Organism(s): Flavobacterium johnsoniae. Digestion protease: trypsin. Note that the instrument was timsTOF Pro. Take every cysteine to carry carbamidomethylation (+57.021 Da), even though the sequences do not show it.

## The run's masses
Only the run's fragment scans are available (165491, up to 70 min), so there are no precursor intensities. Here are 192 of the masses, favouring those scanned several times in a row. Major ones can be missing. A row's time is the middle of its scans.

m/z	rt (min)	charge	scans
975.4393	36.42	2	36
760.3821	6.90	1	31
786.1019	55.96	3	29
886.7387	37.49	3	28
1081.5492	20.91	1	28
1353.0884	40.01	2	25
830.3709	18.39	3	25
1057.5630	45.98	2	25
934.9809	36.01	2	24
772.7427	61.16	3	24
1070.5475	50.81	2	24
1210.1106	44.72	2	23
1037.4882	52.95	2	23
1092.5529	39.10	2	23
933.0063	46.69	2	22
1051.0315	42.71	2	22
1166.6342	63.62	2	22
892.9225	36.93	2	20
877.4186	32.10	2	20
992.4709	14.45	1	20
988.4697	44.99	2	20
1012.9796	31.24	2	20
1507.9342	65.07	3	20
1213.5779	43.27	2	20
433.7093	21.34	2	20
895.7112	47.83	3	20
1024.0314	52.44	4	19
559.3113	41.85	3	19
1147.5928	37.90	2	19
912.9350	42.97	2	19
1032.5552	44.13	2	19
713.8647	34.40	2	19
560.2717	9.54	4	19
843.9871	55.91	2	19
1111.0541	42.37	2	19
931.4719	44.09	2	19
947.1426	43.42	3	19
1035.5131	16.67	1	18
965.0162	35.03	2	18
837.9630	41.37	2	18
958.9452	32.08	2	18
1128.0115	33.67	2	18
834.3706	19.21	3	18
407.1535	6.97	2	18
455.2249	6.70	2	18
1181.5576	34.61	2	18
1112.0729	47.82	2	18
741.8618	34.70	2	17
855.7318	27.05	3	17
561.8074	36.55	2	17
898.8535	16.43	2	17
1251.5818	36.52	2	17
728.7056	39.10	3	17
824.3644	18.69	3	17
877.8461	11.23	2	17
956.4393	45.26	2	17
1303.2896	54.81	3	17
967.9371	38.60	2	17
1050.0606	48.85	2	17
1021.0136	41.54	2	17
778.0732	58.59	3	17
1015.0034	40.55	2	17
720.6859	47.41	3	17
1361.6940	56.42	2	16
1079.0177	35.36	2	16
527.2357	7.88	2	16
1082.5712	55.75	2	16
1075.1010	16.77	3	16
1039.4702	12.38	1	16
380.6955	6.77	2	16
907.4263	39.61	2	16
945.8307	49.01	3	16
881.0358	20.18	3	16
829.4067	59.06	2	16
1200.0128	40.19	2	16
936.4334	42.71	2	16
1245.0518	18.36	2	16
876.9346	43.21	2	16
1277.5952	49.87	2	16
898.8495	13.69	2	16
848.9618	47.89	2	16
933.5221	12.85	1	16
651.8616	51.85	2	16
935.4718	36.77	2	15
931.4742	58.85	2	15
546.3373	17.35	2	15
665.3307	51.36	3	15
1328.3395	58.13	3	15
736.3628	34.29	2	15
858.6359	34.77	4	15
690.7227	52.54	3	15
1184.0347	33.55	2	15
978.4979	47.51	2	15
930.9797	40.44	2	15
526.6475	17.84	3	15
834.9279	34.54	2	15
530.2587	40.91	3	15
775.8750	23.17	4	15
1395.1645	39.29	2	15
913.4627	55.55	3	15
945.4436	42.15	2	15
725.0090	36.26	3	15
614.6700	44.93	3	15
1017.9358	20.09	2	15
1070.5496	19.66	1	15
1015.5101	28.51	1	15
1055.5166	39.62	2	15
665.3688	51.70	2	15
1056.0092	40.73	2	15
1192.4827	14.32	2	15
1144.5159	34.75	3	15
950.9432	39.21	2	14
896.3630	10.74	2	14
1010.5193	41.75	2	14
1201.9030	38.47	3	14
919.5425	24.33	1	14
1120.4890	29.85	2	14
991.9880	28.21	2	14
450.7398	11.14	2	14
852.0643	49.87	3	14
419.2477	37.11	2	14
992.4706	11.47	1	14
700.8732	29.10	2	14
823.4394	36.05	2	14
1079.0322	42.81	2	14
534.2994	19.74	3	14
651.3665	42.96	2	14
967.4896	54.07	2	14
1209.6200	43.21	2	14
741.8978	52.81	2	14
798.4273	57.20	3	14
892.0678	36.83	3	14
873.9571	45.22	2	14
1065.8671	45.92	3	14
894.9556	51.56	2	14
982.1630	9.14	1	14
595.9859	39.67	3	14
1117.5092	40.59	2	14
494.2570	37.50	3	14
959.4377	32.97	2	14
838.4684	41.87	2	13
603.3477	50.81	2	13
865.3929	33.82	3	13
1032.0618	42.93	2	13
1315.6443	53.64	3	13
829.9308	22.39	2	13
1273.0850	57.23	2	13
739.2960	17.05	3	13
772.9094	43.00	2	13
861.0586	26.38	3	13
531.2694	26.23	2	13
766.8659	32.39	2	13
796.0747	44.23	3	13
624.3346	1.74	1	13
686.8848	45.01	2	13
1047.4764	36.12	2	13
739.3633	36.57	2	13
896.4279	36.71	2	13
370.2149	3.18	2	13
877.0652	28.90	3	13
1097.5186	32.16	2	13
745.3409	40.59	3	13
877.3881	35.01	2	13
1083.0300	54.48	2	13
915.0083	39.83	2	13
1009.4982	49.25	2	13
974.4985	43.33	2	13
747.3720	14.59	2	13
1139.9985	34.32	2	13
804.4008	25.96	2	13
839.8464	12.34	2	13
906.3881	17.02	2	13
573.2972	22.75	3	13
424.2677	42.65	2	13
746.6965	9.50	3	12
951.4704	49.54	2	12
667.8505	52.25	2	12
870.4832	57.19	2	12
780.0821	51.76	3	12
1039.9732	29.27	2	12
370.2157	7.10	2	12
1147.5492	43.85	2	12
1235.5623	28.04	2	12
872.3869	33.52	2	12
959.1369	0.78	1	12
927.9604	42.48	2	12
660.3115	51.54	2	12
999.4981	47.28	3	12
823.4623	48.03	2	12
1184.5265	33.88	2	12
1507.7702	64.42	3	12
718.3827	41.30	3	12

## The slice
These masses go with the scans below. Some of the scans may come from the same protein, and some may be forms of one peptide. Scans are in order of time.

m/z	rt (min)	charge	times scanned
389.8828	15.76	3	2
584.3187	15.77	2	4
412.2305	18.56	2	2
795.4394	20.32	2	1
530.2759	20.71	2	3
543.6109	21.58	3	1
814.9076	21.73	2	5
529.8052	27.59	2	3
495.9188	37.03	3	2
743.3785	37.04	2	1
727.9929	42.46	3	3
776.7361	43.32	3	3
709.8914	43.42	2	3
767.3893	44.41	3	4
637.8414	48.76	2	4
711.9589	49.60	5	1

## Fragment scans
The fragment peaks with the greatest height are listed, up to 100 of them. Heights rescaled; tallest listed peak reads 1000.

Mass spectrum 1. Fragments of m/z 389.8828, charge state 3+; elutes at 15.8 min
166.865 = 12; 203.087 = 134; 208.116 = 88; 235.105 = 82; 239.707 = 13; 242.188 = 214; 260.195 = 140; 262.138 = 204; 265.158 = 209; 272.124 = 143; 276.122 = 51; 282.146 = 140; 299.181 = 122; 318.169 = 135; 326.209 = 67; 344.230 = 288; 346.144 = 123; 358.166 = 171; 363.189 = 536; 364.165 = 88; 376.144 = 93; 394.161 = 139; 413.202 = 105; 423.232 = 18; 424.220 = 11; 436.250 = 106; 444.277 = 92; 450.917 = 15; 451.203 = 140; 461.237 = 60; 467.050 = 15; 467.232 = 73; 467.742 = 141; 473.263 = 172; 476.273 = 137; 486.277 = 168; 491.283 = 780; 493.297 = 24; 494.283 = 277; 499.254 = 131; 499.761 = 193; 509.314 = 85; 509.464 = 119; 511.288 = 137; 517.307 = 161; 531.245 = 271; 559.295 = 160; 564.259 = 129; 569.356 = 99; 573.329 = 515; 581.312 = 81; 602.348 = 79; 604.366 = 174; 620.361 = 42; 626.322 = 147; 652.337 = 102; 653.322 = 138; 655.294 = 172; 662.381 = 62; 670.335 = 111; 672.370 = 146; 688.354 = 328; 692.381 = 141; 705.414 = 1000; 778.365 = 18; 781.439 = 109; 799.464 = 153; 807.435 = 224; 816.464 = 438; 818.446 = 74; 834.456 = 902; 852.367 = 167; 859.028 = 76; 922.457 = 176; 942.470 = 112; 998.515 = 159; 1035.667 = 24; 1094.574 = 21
Proposed sequence: VAYETLKTDK
Chance of being right: 99%
Could also be: -
Protein: Lipid/polyisoprenoid-binding YceI-like domain-containing protein (Fjoh_1780, A5FJ04)
Fragment annotation: 262.138 -> y2 | 363.189 -> y3 | 394.161 -> internal-YET | 473.263 -> y4-H2O | 491.283 -> y4 | 499.254 -> y8++ | 564.259 -> b5 | 604.366 -> y5 | 705.414 -> y6 | 834.456 -> y7

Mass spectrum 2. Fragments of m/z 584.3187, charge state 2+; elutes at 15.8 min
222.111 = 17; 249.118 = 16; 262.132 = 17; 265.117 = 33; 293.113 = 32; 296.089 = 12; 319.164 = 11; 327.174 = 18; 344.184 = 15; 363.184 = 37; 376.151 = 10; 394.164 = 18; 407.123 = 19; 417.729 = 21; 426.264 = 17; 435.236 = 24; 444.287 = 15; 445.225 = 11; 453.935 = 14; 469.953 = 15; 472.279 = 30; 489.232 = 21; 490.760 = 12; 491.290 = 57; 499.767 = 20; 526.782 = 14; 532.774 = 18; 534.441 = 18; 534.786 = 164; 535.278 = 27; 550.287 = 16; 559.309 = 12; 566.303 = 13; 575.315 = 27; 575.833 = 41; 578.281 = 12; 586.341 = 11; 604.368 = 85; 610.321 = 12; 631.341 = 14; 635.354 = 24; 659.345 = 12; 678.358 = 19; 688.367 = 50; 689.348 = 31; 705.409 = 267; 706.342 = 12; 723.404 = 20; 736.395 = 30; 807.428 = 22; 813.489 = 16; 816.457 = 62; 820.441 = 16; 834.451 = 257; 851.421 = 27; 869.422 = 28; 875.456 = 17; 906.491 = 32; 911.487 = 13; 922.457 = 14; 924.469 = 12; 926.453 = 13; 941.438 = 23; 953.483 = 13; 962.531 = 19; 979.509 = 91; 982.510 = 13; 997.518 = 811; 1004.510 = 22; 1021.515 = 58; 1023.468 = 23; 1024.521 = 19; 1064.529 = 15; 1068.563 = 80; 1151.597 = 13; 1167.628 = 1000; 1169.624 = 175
Same neutral mass as scan 1, at another charge and at about the same time. The peaks in common include that scan's y3, y4, y5, y6 and y7.
Proposed sequence: VAYETLKTDK
Chance of being right: 99%
Could also be: -
Protein: Lipid/polyisoprenoid-binding YceI-like domain-containing protein (Fjoh_1780, A5FJ04)
Fragment annotation: 265.117 -> internal-YE-CO | 293.113 -> internal-YE | 363.184 -> y3 | 417.729 -> y7++ | 472.279 -> internal-ETLK | 490.760 -> y8-NH3++ | 491.290 -> y4 | 534.786 -> y9++ | 575.315 -> prec-H2O++ | 604.368 -> y5 | 659.345 -> b6-H2O | 705.409 -> y6 | 816.457 -> y7-H2O | 834.451 -> y7 | 906.491 -> b8 | 979.509 -> y8-H2O | 997.518 -> y8 | 1004.510 -> b9-NH3 | 1021.515 -> b9 | 1068.563 -> y9 | 1167.628 -> prec

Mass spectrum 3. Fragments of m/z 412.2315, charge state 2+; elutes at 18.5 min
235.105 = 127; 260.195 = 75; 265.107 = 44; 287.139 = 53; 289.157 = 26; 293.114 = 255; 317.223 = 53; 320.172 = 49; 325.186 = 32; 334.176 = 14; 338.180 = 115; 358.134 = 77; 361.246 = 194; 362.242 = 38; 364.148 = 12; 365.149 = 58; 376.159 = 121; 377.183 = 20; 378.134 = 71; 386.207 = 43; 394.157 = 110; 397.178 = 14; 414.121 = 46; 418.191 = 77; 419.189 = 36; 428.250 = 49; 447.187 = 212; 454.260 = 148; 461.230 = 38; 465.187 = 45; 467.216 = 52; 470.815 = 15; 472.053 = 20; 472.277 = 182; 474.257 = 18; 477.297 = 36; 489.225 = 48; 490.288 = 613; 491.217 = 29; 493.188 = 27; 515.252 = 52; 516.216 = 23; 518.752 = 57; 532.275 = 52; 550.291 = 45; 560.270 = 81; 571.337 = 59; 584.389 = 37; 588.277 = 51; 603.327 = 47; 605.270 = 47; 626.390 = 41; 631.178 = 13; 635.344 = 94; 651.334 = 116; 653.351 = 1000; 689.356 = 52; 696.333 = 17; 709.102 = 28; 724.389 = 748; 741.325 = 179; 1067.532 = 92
Against scan 2, this peptide measures about 344.17 Da lighter. Shifted by that mass: scan 2's y5 to 260.195 (y2 here), y7 to 490.288 (y4 here), y8 to 653.351 (y5 here), y9 to 724.389 (y6 here).
Proposed sequence: VAYETLK
Chance of being right: 99%
Could also be: -
Protein: Lipid/polyisoprenoid-binding YceI-like domain-containing protein (Fjoh_1780, A5FJ04)
Fragment annotation: 260.195 -> y2 | 293.114 -> internal-YE | 334.176 -> b3 | 361.246 -> y3 | 364.148 -> internal-AYE | 472.277 -> y4-H2O | 490.288 -> y4 | 635.344 -> y5-H2O | 653.351 -> y5 | 724.389 -> y6

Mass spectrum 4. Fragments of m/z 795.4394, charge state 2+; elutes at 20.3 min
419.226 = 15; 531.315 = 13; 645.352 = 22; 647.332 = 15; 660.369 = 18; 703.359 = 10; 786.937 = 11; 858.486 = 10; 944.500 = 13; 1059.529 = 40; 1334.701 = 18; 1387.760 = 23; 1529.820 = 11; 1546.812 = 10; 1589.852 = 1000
Proposed sequence: TTVTKDGLNLQGTNK
Chance of being right: 90%
Could also be: -
Protein: Lipid/polyisoprenoid-binding YceI-like domain-containing protein (Fjoh_1780, A5FJ04)
Fragment annotation: 419.226 -> y4 | 531.315 -> b5 | 660.369 -> y6 | 703.359 -> b7 | 1387.760 -> y13 | 1589.852 -> prec

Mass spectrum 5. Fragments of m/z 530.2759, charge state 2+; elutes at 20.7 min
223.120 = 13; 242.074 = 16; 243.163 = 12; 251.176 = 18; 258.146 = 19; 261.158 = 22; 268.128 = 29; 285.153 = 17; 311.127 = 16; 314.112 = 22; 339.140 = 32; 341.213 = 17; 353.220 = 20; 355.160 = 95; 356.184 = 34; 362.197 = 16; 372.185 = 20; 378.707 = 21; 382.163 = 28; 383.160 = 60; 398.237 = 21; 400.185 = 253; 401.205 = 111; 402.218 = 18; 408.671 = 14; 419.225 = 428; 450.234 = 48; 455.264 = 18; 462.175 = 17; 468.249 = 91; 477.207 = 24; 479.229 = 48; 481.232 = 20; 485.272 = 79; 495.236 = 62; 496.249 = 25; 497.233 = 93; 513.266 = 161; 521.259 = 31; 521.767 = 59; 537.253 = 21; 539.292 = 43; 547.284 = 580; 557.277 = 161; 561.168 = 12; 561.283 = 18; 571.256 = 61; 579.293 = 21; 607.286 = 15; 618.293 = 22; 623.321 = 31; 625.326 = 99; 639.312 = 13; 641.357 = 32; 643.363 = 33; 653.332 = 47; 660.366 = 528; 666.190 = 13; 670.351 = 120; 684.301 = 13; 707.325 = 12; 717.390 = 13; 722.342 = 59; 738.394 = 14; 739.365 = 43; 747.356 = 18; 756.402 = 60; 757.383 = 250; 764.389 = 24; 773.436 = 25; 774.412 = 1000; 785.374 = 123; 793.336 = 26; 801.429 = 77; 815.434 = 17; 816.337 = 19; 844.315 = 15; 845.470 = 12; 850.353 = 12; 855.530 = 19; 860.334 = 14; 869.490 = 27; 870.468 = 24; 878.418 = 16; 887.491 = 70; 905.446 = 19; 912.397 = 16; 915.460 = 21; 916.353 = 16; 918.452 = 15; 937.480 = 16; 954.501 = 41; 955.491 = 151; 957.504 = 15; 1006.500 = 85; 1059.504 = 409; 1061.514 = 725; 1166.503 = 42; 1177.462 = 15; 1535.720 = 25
Proposed sequence: DGLNLQGTNK
Chance of being right: 99%
Could also be: -
Protein: Lipid/polyisoprenoid-binding YceI-like domain-containing protein (Fjoh_1780, A5FJ04)
Fragment annotation: 258.146 -> a3 | 261.158 -> y2 | 268.128 -> b3-H2O | 362.197 -> y3 | 372.185 -> a4 | 378.707 -> y7-H2O++ | 383.160 -> b4-NH3 | 398.237 -> internal-GLNL | 400.185 -> b4 | 419.225 -> y4 | 485.272 -> a5 | 496.249 -> b5-NH3 | 513.266 -> b5 | 521.767 -> prec-NH3++ | 547.284 -> y5 | 623.321 -> b6-H2O | 660.366 -> y6 | 756.402 -> y7-H2O | 757.383 -> y7-NH3 | 774.412 -> y7 | 869.490 -> y8-H2O | 870.468 -> y8-NH3 | 887.491 -> y8

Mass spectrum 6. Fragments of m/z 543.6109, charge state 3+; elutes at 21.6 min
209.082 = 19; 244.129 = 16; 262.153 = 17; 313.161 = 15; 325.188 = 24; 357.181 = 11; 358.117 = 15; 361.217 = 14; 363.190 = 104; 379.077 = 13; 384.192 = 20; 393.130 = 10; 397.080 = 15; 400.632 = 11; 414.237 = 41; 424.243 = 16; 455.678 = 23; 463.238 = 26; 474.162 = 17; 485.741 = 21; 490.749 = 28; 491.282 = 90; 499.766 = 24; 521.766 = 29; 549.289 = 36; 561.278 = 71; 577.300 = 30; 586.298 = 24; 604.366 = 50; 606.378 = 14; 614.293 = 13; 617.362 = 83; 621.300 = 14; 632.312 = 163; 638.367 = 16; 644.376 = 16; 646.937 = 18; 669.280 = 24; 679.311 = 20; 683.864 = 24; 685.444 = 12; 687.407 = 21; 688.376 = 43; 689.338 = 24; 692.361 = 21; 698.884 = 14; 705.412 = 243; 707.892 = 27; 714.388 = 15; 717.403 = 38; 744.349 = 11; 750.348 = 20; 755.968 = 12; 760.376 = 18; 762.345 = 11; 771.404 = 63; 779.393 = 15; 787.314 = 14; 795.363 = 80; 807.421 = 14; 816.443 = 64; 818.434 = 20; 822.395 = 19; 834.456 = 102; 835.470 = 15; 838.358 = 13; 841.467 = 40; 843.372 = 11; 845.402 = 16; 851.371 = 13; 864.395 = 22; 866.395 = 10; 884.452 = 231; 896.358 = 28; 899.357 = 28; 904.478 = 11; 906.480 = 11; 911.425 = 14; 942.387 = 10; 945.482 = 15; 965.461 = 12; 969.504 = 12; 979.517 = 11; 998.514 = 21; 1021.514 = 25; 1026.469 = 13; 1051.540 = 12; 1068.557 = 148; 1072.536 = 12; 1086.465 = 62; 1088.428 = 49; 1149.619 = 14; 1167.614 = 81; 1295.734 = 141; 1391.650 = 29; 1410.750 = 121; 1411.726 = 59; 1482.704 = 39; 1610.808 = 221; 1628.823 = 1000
Compared with scan 1, this peptide measures about 461.18 Da heavier. The peaks in common include that scan's y3, y4, y5, y6 and y7.
Proposed sequence: SMDKVAYETLKTDK
Chance of being right: 99%
Could also be: -
Protein: Lipid/polyisoprenoid-binding YceI-like domain-containing protein (Fjoh_1780, A5FJ04)
Fragment annotation: 244.129 -> y2-H2O | 363.190 -> y3 | 414.237 -> internal-DKVA | 490.749 -> y8-NH3++ | 491.282 -> y4 | 561.278 -> b5 | 604.366 -> y5 | 614.293 -> b6-H2O | 632.312 -> b6 | 687.407 -> y6-H2O | 688.376 -> y6-NH3 | 705.412 -> y6 | 771.404 -> y13++ | 795.363 -> b7 | 816.443 -> y7-H2O | 834.456 -> y7 | 979.517 -> y8-H2O | 1051.540 -> y9-NH3 | 1068.557 -> y9 | 1149.619 -> y10-H2O | 1167.614 -> y10 | 1295.734 -> y11 | 1410.750 -> y12 | 1482.704 -> b13 | 1628.823 -> prec

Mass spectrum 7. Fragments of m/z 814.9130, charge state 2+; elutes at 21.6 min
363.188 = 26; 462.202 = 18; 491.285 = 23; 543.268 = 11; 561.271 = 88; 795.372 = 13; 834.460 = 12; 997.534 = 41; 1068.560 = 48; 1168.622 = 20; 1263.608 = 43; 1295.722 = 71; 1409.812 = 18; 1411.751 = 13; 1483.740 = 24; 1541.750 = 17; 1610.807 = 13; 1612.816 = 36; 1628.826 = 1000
Same neutral mass as scan 6, at another charge and at about the same time. The peaks in common include scan 6's b5, b7, y3, y4, y7, y9 and y11.
Proposed sequence: SMDKVAYETLKTDK
Chance of being right: 99%
Could also be: -
Protein: Lipid/polyisoprenoid-binding YceI-like domain-containing protein (Fjoh_1780, A5FJ04)
Fragment annotation: 363.188 -> y3 | 462.202 -> b4 | 491.285 -> y4 | 561.271 -> b5 | 795.372 -> b7 | 834.460 -> y7 | 1068.560 -> y9 | 1295.722 -> y11 | 1628.826 -> prec

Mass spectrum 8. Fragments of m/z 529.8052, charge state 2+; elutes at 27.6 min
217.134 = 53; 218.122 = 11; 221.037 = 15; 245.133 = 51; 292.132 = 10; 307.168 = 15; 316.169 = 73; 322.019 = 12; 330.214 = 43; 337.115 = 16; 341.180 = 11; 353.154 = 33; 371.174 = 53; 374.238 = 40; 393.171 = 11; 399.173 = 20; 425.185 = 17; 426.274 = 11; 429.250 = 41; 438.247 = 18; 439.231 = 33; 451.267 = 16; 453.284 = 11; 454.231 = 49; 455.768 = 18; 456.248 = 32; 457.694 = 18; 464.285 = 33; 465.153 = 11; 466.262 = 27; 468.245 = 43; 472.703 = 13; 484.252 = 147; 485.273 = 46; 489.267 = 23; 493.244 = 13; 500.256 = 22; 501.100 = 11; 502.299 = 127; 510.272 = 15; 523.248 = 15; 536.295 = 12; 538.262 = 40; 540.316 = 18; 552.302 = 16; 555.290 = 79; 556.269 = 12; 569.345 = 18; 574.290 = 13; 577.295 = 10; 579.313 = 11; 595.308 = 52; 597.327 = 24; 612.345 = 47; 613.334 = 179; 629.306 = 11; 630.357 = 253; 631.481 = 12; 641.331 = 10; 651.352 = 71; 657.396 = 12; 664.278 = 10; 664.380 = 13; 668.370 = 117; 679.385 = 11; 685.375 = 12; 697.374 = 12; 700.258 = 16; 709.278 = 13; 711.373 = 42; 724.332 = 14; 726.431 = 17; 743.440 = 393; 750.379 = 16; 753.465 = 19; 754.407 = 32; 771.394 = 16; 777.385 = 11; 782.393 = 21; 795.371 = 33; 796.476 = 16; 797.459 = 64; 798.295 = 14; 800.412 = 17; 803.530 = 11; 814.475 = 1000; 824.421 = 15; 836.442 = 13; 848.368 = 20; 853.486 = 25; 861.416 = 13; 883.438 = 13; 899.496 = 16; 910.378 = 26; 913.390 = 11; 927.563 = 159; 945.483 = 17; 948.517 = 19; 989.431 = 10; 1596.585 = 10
Proposed sequence: MIAILDNLR
Chance of being right: 99%
Could also be: -
Protein: Glycosyl hydrolase-like 10 domain-containing protein (Fjoh_4809, A5FAG6)
Fragment annotation: 217.134 -> a2 | 245.133 -> b2 | 307.168 -> y5-NH3++ | 316.169 -> b3 | 429.250 -> b4 | 455.768 -> y8-NH3++ | 456.248 -> internal-ILDN | 464.285 -> y8++ | 612.345 -> y5-H2O | 613.334 -> y5-NH3 | 630.357 -> y5 | 743.440 -> y6 | 797.459 -> y7-NH3 | 814.475 -> y7 | 927.563 -> y8

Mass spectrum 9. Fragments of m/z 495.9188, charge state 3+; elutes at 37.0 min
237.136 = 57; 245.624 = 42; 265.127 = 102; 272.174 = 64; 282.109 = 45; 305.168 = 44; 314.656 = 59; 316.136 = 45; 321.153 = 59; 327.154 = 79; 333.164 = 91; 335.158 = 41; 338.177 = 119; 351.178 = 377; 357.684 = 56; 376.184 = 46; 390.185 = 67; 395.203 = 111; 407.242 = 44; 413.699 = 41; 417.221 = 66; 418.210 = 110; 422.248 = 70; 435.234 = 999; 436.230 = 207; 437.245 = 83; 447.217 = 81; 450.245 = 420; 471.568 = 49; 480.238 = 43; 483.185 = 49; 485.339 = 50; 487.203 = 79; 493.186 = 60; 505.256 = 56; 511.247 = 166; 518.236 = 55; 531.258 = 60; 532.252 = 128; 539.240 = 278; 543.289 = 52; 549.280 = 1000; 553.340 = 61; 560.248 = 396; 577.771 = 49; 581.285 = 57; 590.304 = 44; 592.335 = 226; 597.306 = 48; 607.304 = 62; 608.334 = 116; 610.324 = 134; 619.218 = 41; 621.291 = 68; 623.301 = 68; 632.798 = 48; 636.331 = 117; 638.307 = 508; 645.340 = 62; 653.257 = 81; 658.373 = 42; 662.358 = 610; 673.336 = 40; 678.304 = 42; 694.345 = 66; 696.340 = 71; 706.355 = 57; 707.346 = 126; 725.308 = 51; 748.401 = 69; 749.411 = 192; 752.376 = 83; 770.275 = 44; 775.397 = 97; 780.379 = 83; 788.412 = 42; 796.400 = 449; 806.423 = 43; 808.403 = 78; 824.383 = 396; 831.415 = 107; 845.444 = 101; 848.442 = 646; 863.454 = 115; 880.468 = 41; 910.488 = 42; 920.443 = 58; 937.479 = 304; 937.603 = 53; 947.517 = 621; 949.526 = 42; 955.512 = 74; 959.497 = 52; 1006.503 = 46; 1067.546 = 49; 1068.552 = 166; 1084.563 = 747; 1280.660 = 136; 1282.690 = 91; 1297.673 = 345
Proposed sequence: GMNVHVWLNPYR
Chance of being right: 99%
Could also be: -
Protein: Glycosyl hydrolase-like 10 domain-containing protein (Fjoh_4809, A5FAG6)
Fragment annotation: 237.136 -> internal-VH | 321.153 -> y2-NH3 | 338.177 -> y2 | 351.178 -> internal-NVH | 417.221 -> y3-H2O | 418.210 -> y3-NH3 | 435.234 -> y3 | 450.245 -> internal-NVHV | 511.247 -> a5 | 532.252 -> y4-NH3 | 539.240 -> b5 | 549.280 -> y4 | 621.291 -> b6-NH3 | 638.307 -> b6 | 645.340 -> y5-NH3 | 662.358 -> y5 | 706.355 -> y11-NH3++ | 824.383 -> b7 | 831.415 -> y6-NH3 | 848.442 -> y6 | 920.443 -> b8-NH3 | 937.479 -> b8 | 947.517 -> y7 | 1067.546 -> y8-NH3 | 1084.563 -> y8 | 1280.660 -> y10-NH3 | 1297.673 -> y10

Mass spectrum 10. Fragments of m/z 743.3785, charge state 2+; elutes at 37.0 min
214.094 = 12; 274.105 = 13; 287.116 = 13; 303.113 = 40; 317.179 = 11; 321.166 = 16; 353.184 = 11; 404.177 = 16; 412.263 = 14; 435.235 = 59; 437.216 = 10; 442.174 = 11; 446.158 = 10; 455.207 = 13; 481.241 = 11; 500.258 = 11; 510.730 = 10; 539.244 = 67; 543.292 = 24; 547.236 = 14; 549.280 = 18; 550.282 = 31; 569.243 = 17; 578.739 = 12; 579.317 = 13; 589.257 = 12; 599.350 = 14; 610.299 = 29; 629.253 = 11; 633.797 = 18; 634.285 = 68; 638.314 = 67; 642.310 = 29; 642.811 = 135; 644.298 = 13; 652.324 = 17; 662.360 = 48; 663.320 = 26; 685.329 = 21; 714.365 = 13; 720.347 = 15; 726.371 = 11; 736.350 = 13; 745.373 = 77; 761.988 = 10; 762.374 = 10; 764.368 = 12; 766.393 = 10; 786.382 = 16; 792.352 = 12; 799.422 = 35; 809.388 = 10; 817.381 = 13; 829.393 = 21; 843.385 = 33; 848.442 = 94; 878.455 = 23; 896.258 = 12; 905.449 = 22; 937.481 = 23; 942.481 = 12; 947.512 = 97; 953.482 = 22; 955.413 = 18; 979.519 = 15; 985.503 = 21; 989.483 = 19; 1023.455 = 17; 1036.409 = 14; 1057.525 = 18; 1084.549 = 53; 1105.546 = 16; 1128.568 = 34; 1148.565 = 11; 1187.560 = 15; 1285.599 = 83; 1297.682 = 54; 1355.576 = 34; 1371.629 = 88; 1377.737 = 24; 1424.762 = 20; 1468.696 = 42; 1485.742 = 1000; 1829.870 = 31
Same neutral mass as scan 9, in a different charge state and at about the same time. The peaks in common include that scan's b6, b8, y3, y4, y5, y6, y7 and y10.
Proposed sequence: GMNVHVWLNPYR
Chance of being right: 99%
Could also be: -
Protein: Glycosyl hydrolase-like 10 domain-containing protein (Fjoh_4809, A5FAG6)
Fragment annotation: 303.113 -> b3 | 404.177 -> b7-NH3++ | 435.235 -> y3 | 539.244 -> b5 | 549.280 -> y4 | 638.314 -> b6 | 662.360 -> y5 | 848.442 -> y6 | 937.481 -> b8 | 947.512 -> y7 | 1148.565 -> b10 | 1297.682 -> y10 | 1485.742 -> prec

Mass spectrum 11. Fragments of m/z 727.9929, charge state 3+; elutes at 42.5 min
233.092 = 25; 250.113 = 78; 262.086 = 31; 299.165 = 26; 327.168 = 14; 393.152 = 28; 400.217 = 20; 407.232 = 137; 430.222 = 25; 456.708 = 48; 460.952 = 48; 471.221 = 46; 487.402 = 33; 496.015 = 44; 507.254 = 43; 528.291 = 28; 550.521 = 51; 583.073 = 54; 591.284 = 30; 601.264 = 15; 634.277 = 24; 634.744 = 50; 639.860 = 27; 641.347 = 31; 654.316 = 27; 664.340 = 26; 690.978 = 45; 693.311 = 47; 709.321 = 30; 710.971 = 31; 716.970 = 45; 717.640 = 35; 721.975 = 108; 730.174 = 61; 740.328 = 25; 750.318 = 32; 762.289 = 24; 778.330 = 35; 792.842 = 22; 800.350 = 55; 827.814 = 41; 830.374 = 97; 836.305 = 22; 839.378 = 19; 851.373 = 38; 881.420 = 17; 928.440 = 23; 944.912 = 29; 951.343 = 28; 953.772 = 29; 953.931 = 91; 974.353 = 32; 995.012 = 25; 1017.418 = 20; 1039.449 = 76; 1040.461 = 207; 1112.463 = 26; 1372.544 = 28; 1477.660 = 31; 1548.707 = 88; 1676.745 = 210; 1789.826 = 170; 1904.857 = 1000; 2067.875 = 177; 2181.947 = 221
Proposed sequence: NYDIQAVHMDDYFYPYK
Chance of being right: 99%
Could also be: -
Protein: Glycosyl hydrolase-like 10 domain-containing protein (Fjoh_4809, A5FAG6)
Fragment annotation: 407.232 -> y3 | 471.221 -> b8++ | 634.277 -> b5 | 721.975 -> prec-H2O+++ | 830.374 -> y13-NH3++ | 1477.660 -> y11 | 1548.707 -> y12 | 1676.745 -> y13 | 1789.826 -> y14 | 1904.857 -> y15 | 2067.875 -> y16

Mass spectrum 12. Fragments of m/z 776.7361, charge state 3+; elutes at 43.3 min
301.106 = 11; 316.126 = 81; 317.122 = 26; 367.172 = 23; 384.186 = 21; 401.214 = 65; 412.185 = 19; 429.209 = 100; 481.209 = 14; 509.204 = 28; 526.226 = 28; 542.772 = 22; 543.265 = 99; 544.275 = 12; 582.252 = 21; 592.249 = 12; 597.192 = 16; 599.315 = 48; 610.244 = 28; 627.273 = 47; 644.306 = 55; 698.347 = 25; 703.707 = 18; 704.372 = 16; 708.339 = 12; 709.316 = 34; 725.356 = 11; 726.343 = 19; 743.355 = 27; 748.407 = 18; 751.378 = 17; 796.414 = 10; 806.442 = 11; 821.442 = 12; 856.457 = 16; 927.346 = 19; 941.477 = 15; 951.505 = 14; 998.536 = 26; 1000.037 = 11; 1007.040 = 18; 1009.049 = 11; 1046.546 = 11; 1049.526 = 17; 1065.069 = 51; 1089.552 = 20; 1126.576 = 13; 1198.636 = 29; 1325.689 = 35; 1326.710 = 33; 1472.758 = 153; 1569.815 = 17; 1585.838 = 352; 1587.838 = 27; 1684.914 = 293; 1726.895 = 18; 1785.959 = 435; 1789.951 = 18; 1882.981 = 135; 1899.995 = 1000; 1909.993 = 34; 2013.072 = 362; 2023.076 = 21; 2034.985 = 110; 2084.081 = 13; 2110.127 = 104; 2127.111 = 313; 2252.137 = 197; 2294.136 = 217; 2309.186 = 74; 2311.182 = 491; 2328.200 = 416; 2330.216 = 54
Proposed sequence: SNNLNTVIFQIRPTADAYYK
Chance of being right: 99%
Could also be: -
Protein: Glycosyl hydrolase-like 10 domain-containing protein (Fjoh_4809, A5FAG6)
Fragment annotation: 316.126 -> b3 | 401.214 -> a4 | 412.185 -> b4-NH3 | 429.209 -> b4 | 526.226 -> b5-NH3 | 542.772 -> y9++ | 544.275 -> y4 | 599.315 -> y10++ | 627.273 -> b6-NH3 | 644.306 -> b6 | 725.356 -> b7-H2O | 726.343 -> b7-NH3 | 743.355 -> b7 | 856.457 -> b8 | 998.536 -> y17-NH3++ | 1007.040 -> y17++ | 1325.689 -> y11 | 1472.758 -> y12 | 1585.838 -> y13 | 1684.914 -> y14 | 1785.959 -> y15 | 1882.981 -> y16-NH3 | 1899.995 -> y16 | 2013.072 -> y17 | 2110.127 -> y18-NH3 | 2127.111 -> y18 | 2328.200 -> prec

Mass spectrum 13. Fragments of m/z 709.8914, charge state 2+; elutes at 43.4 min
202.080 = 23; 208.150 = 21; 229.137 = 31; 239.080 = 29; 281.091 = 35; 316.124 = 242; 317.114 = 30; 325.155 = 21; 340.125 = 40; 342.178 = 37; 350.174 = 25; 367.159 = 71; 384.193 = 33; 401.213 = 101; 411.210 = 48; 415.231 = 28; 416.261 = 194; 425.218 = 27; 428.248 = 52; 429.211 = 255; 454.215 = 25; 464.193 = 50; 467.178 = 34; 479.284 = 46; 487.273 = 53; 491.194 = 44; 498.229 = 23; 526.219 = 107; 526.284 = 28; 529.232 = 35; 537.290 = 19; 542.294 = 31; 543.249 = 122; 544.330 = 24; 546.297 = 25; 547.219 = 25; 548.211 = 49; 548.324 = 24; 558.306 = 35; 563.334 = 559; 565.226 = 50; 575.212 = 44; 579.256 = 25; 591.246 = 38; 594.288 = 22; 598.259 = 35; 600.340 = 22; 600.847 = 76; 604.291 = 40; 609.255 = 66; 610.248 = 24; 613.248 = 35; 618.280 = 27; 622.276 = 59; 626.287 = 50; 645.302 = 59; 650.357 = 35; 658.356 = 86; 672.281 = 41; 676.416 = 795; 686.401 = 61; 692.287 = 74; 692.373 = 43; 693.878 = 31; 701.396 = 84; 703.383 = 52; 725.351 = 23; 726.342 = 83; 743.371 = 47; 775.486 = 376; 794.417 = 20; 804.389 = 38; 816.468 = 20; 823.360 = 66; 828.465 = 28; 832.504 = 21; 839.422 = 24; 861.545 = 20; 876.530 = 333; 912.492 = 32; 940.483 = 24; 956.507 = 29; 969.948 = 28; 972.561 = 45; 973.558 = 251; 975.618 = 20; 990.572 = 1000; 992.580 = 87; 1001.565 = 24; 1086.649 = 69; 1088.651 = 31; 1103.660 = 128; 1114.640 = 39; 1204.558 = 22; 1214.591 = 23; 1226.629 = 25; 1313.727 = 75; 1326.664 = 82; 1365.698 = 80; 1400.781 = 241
Relative to scan 12, the neutral mass is about 909.42 Da lighter. Shared peaks include that scan's b3, b4 and b7. Moved by the same mass: that scan's y11 to 416.261 (y3 here), y12 to 563.334 (y4 here), y13 to 676.416 (y5 here), y14 to 775.486 (y6 here), y15 to 876.530 (y7 here).
Proposed sequence: SNNLNTVIFQIR
Chance of being right: 99%
Could also be: -
Protein: Glycosyl hydrolase-like 10 domain-containing protein (Fjoh_4809, A5FAG6)
Fragment annotation: 202.080 -> b2 | 316.124 -> b3 | 342.178 -> internal-NNL | 401.213 -> a4 | 416.261 -> y3 | 428.248 -> internal-LNTV | 429.211 -> b4 | 487.273 -> y8-NH3++ | 526.219 -> b5-NH3 | 543.249 -> b5 | 546.297 -> y4-NH3 | 563.334 -> y4 | 600.340 -> y10-H2O++ | 600.847 -> y10-NH3++ | 626.287 -> b6-H2O | 676.416 -> y5 | 725.351 -> b7-H2O | 726.342 -> b7-NH3 | 743.371 -> b7 | 775.486 -> y6 | 839.422 -> b8-NH3 | 876.530 -> y7 | 972.561 -> y8-H2O | 973.558 -> y8-NH3 | 990.572 -> y8 | 1086.649 -> y9-NH3 | 1103.660 -> y9 | 1313.727 -> y11-H2O

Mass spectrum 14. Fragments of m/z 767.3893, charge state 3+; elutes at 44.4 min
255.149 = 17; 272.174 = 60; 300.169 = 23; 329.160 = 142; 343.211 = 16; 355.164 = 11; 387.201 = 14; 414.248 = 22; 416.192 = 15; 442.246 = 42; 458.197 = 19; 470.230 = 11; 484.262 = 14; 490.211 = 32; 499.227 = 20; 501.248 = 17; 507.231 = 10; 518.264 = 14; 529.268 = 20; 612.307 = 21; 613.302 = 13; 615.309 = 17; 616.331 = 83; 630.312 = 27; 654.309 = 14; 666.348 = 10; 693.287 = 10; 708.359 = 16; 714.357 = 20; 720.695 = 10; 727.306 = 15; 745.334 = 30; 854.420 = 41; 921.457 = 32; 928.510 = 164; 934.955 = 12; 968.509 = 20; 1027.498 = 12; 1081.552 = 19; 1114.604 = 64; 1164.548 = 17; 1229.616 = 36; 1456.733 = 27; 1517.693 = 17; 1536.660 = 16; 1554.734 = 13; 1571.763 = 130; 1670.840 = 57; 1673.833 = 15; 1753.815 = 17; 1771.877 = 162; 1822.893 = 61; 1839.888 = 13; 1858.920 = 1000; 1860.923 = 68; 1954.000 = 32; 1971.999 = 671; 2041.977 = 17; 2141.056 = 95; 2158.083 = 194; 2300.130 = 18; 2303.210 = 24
Proposed sequence: AAWISTVDNIDWPSKPGLSDK
Chance of being right: 99%
Could also be: -
Protein: Glycosyl hydrolase-like 10 domain-containing protein (Fjoh_4809, A5FAG6)
Fragment annotation: 272.174 -> internal-WI-CO | 300.169 -> internal-WI | 329.160 -> b3 | 387.201 -> internal-WIS | 414.248 -> a4 | 442.246 -> b4 | 529.268 -> b5 | 612.307 -> b6-H2O | 615.309 -> y11++ | 616.331 -> y6 | 630.312 -> b6 | 921.457 -> y17-NH3++ | 928.510 -> y9 | 1114.604 -> y10 | 1229.616 -> y11 | 1456.733 -> y13 | 1554.734 -> y14-NH3 | 1571.763 -> y14 | 1670.840 -> y15 | 1771.877 -> y16 | 1858.920 -> y17 | 1954.000 -> y18-H2O | 1971.999 -> y18 | 2141.056 -> y19-NH3 | 2158.083 -> y19

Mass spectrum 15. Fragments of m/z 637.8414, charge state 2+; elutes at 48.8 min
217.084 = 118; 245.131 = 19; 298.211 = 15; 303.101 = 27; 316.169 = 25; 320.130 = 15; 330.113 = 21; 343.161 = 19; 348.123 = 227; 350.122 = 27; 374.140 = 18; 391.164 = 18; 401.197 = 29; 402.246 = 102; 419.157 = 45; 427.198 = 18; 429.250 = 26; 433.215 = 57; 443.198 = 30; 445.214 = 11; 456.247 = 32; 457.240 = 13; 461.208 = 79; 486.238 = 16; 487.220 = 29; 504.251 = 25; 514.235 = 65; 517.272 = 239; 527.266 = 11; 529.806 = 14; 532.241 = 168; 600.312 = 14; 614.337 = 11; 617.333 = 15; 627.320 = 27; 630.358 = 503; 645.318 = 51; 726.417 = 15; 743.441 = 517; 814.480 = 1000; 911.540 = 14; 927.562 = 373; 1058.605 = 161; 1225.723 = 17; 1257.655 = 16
Relative to scan 8, the neutral mass is about 216.07 Da heavier. The peaks in common include scan 8's y5, y6, y7 and y8. Moved by the same mass: that scan's b2 to 461.208 (b4 here), b3 to 532.241 (b5 here).
Proposed sequence: SEMIAILDNLR
Chance of being right: 99%
Could also be: -
Protein: Glycosyl hydrolase-like 10 domain-containing protein (Fjoh_4809, A5FAG6)
Fragment annotation: 217.084 -> b2 | 245.131 -> internal-MI | 298.211 -> internal-IAI | 316.169 -> internal-MIA | 320.130 -> a3 | 330.113 -> b3-H2O | 343.161 -> internal-LDN | 348.123 -> b3 | 402.246 -> y3 | 433.215 -> a4 | 443.198 -> b4-H2O | 445.214 -> internal-EMIA | 456.247 -> internal-ILDN | 461.208 -> b4 | 504.251 -> a5 | 514.235 -> b5-H2O | 517.272 -> y4 | 529.806 -> y9++ | 532.241 -> b5 | 627.320 -> b6-H2O | 630.358 -> y5 | 726.417 -> y6-NH3 | 743.441 -> y6 | 814.480 -> y7 | 927.562 -> y8 | 1058.605 -> y9

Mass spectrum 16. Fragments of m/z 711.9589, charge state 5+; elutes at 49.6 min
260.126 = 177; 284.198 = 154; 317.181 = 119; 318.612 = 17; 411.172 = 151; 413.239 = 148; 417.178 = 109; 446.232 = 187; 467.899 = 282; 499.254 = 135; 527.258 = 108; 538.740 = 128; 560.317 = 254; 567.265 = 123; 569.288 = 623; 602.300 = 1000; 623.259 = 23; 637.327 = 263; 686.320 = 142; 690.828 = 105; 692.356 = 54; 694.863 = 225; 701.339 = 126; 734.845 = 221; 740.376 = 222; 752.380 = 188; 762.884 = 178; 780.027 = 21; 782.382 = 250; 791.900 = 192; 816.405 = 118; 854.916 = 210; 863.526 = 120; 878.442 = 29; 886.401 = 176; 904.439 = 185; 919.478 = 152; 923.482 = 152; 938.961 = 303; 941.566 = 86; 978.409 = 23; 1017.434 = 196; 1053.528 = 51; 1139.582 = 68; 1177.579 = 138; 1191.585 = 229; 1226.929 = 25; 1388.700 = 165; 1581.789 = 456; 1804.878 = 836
Proposed sequence: STKEPASHWITGTQGVAPGFDPLQMMIDEAGKR
Chance of being right: 90%
Could also be: -
Protein: Glycosyl hydrolase-like 10 domain-containing protein (Fjoh_4809, A5FAG6)
Fragment annotation: 260.126 -> internal-TGT | 317.181 -> b3 | 417.178 -> internal-PGFD | 446.232 -> b4 | 560.317 -> y5 | 569.288 -> b10++ | 602.300 -> y16+++ | 637.327 -> y11-H2O++ | 692.356 -> internal-PASHWI | 694.863 -> y12++ | 701.339 -> b7 | 752.380 -> y13++ | 762.884 -> b14++ | 782.382 -> b15-H2O++ | 919.478 -> y8 | 1388.700 -> y12 | 1581.789 -> b15 | 1804.878 -> y16

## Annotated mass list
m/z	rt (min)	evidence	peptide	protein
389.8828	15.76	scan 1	VAYETLKTDK	Lipid/polyisoprenoid-binding YceI-like domain-containing protein (A5FJ04)
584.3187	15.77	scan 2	VAYETLKTDK	Lipid/polyisoprenoid-binding YceI-like domain-containing protein (A5FJ04)
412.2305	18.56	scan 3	VAYETLK	Lipid/polyisoprenoid-binding YceI-like domain-containing protein (A5FJ04)
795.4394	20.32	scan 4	TTVTKDGLNLQGTNK	Lipid/polyisoprenoid-binding YceI-like domain-containing protein (A5FJ04)
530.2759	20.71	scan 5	DGLNLQGTNK	Lipid/polyisoprenoid-binding YceI-like domain-containing protein (A5FJ04)
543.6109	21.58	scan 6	SMDKVAYETLKTDK	Lipid/polyisoprenoid-binding YceI-like domain-containing protein (A5FJ04)
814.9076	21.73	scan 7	SMDKVAYETLKTDK	Lipid/polyisoprenoid-binding YceI-like domain-containing protein (A5FJ04)
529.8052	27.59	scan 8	MIAILDNLR	Glycosyl hydrolase-like 10 domain-containing protein (A5FAG6)
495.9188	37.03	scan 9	GMNVHVWLNPYR	Glycosyl hydrolase-like 10 domain-containing protein (A5FAG6)
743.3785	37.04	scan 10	GMNVHVWLNPYR	Glycosyl hydrolase-like 10 domain-containing protein (A5FAG6)
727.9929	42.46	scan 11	NYDIQAVHMDDYFYPYK	Glycosyl hydrolase-like 10 domain-containing protein (A5FAG6)
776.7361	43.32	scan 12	SNNLNTVIFQIRPTADAYYK	Glycosyl hydrolase-like 10 domain-containing protein (A5FAG6)
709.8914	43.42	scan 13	SNNLNTVIFQIR	Glycosyl hydrolase-like 10 domain-containing protein (A5FAG6)
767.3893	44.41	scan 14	AAWISTVDNIDWPSKPGLSDK	Glycosyl hydrolase-like 10 domain-containing protein (A5FAG6)
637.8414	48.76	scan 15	SEMIAILDNLR	Glycosyl hydrolase-like 10 domain-containing protein (A5FAG6)
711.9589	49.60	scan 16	STKEPASHWITGTQGVAPGFDPLQMMIDEAGKR	Glycosyl hydrolase-like 10 domain-containing protein (A5FAG6)

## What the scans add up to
- Scans 1, 2, 3, 4, 5, 6 and 7: 5 peptides of Lipid/polyisoprenoid-binding YceI-like domain-containing protein (Fjoh_1780, A5FJ04). These scans cover residues 91-104 and 144-158 of its 192 residues.
- Scans 8, 9, 10, 11, 12, 13, 14, 15 and 16: 8 peptides of Glycosyl hydrolase-like 10 domain-containing protein (Fjoh_4809, A5FAG6). These scans cover residues 29-49, 53-128 and 181-197 of its 493 residues.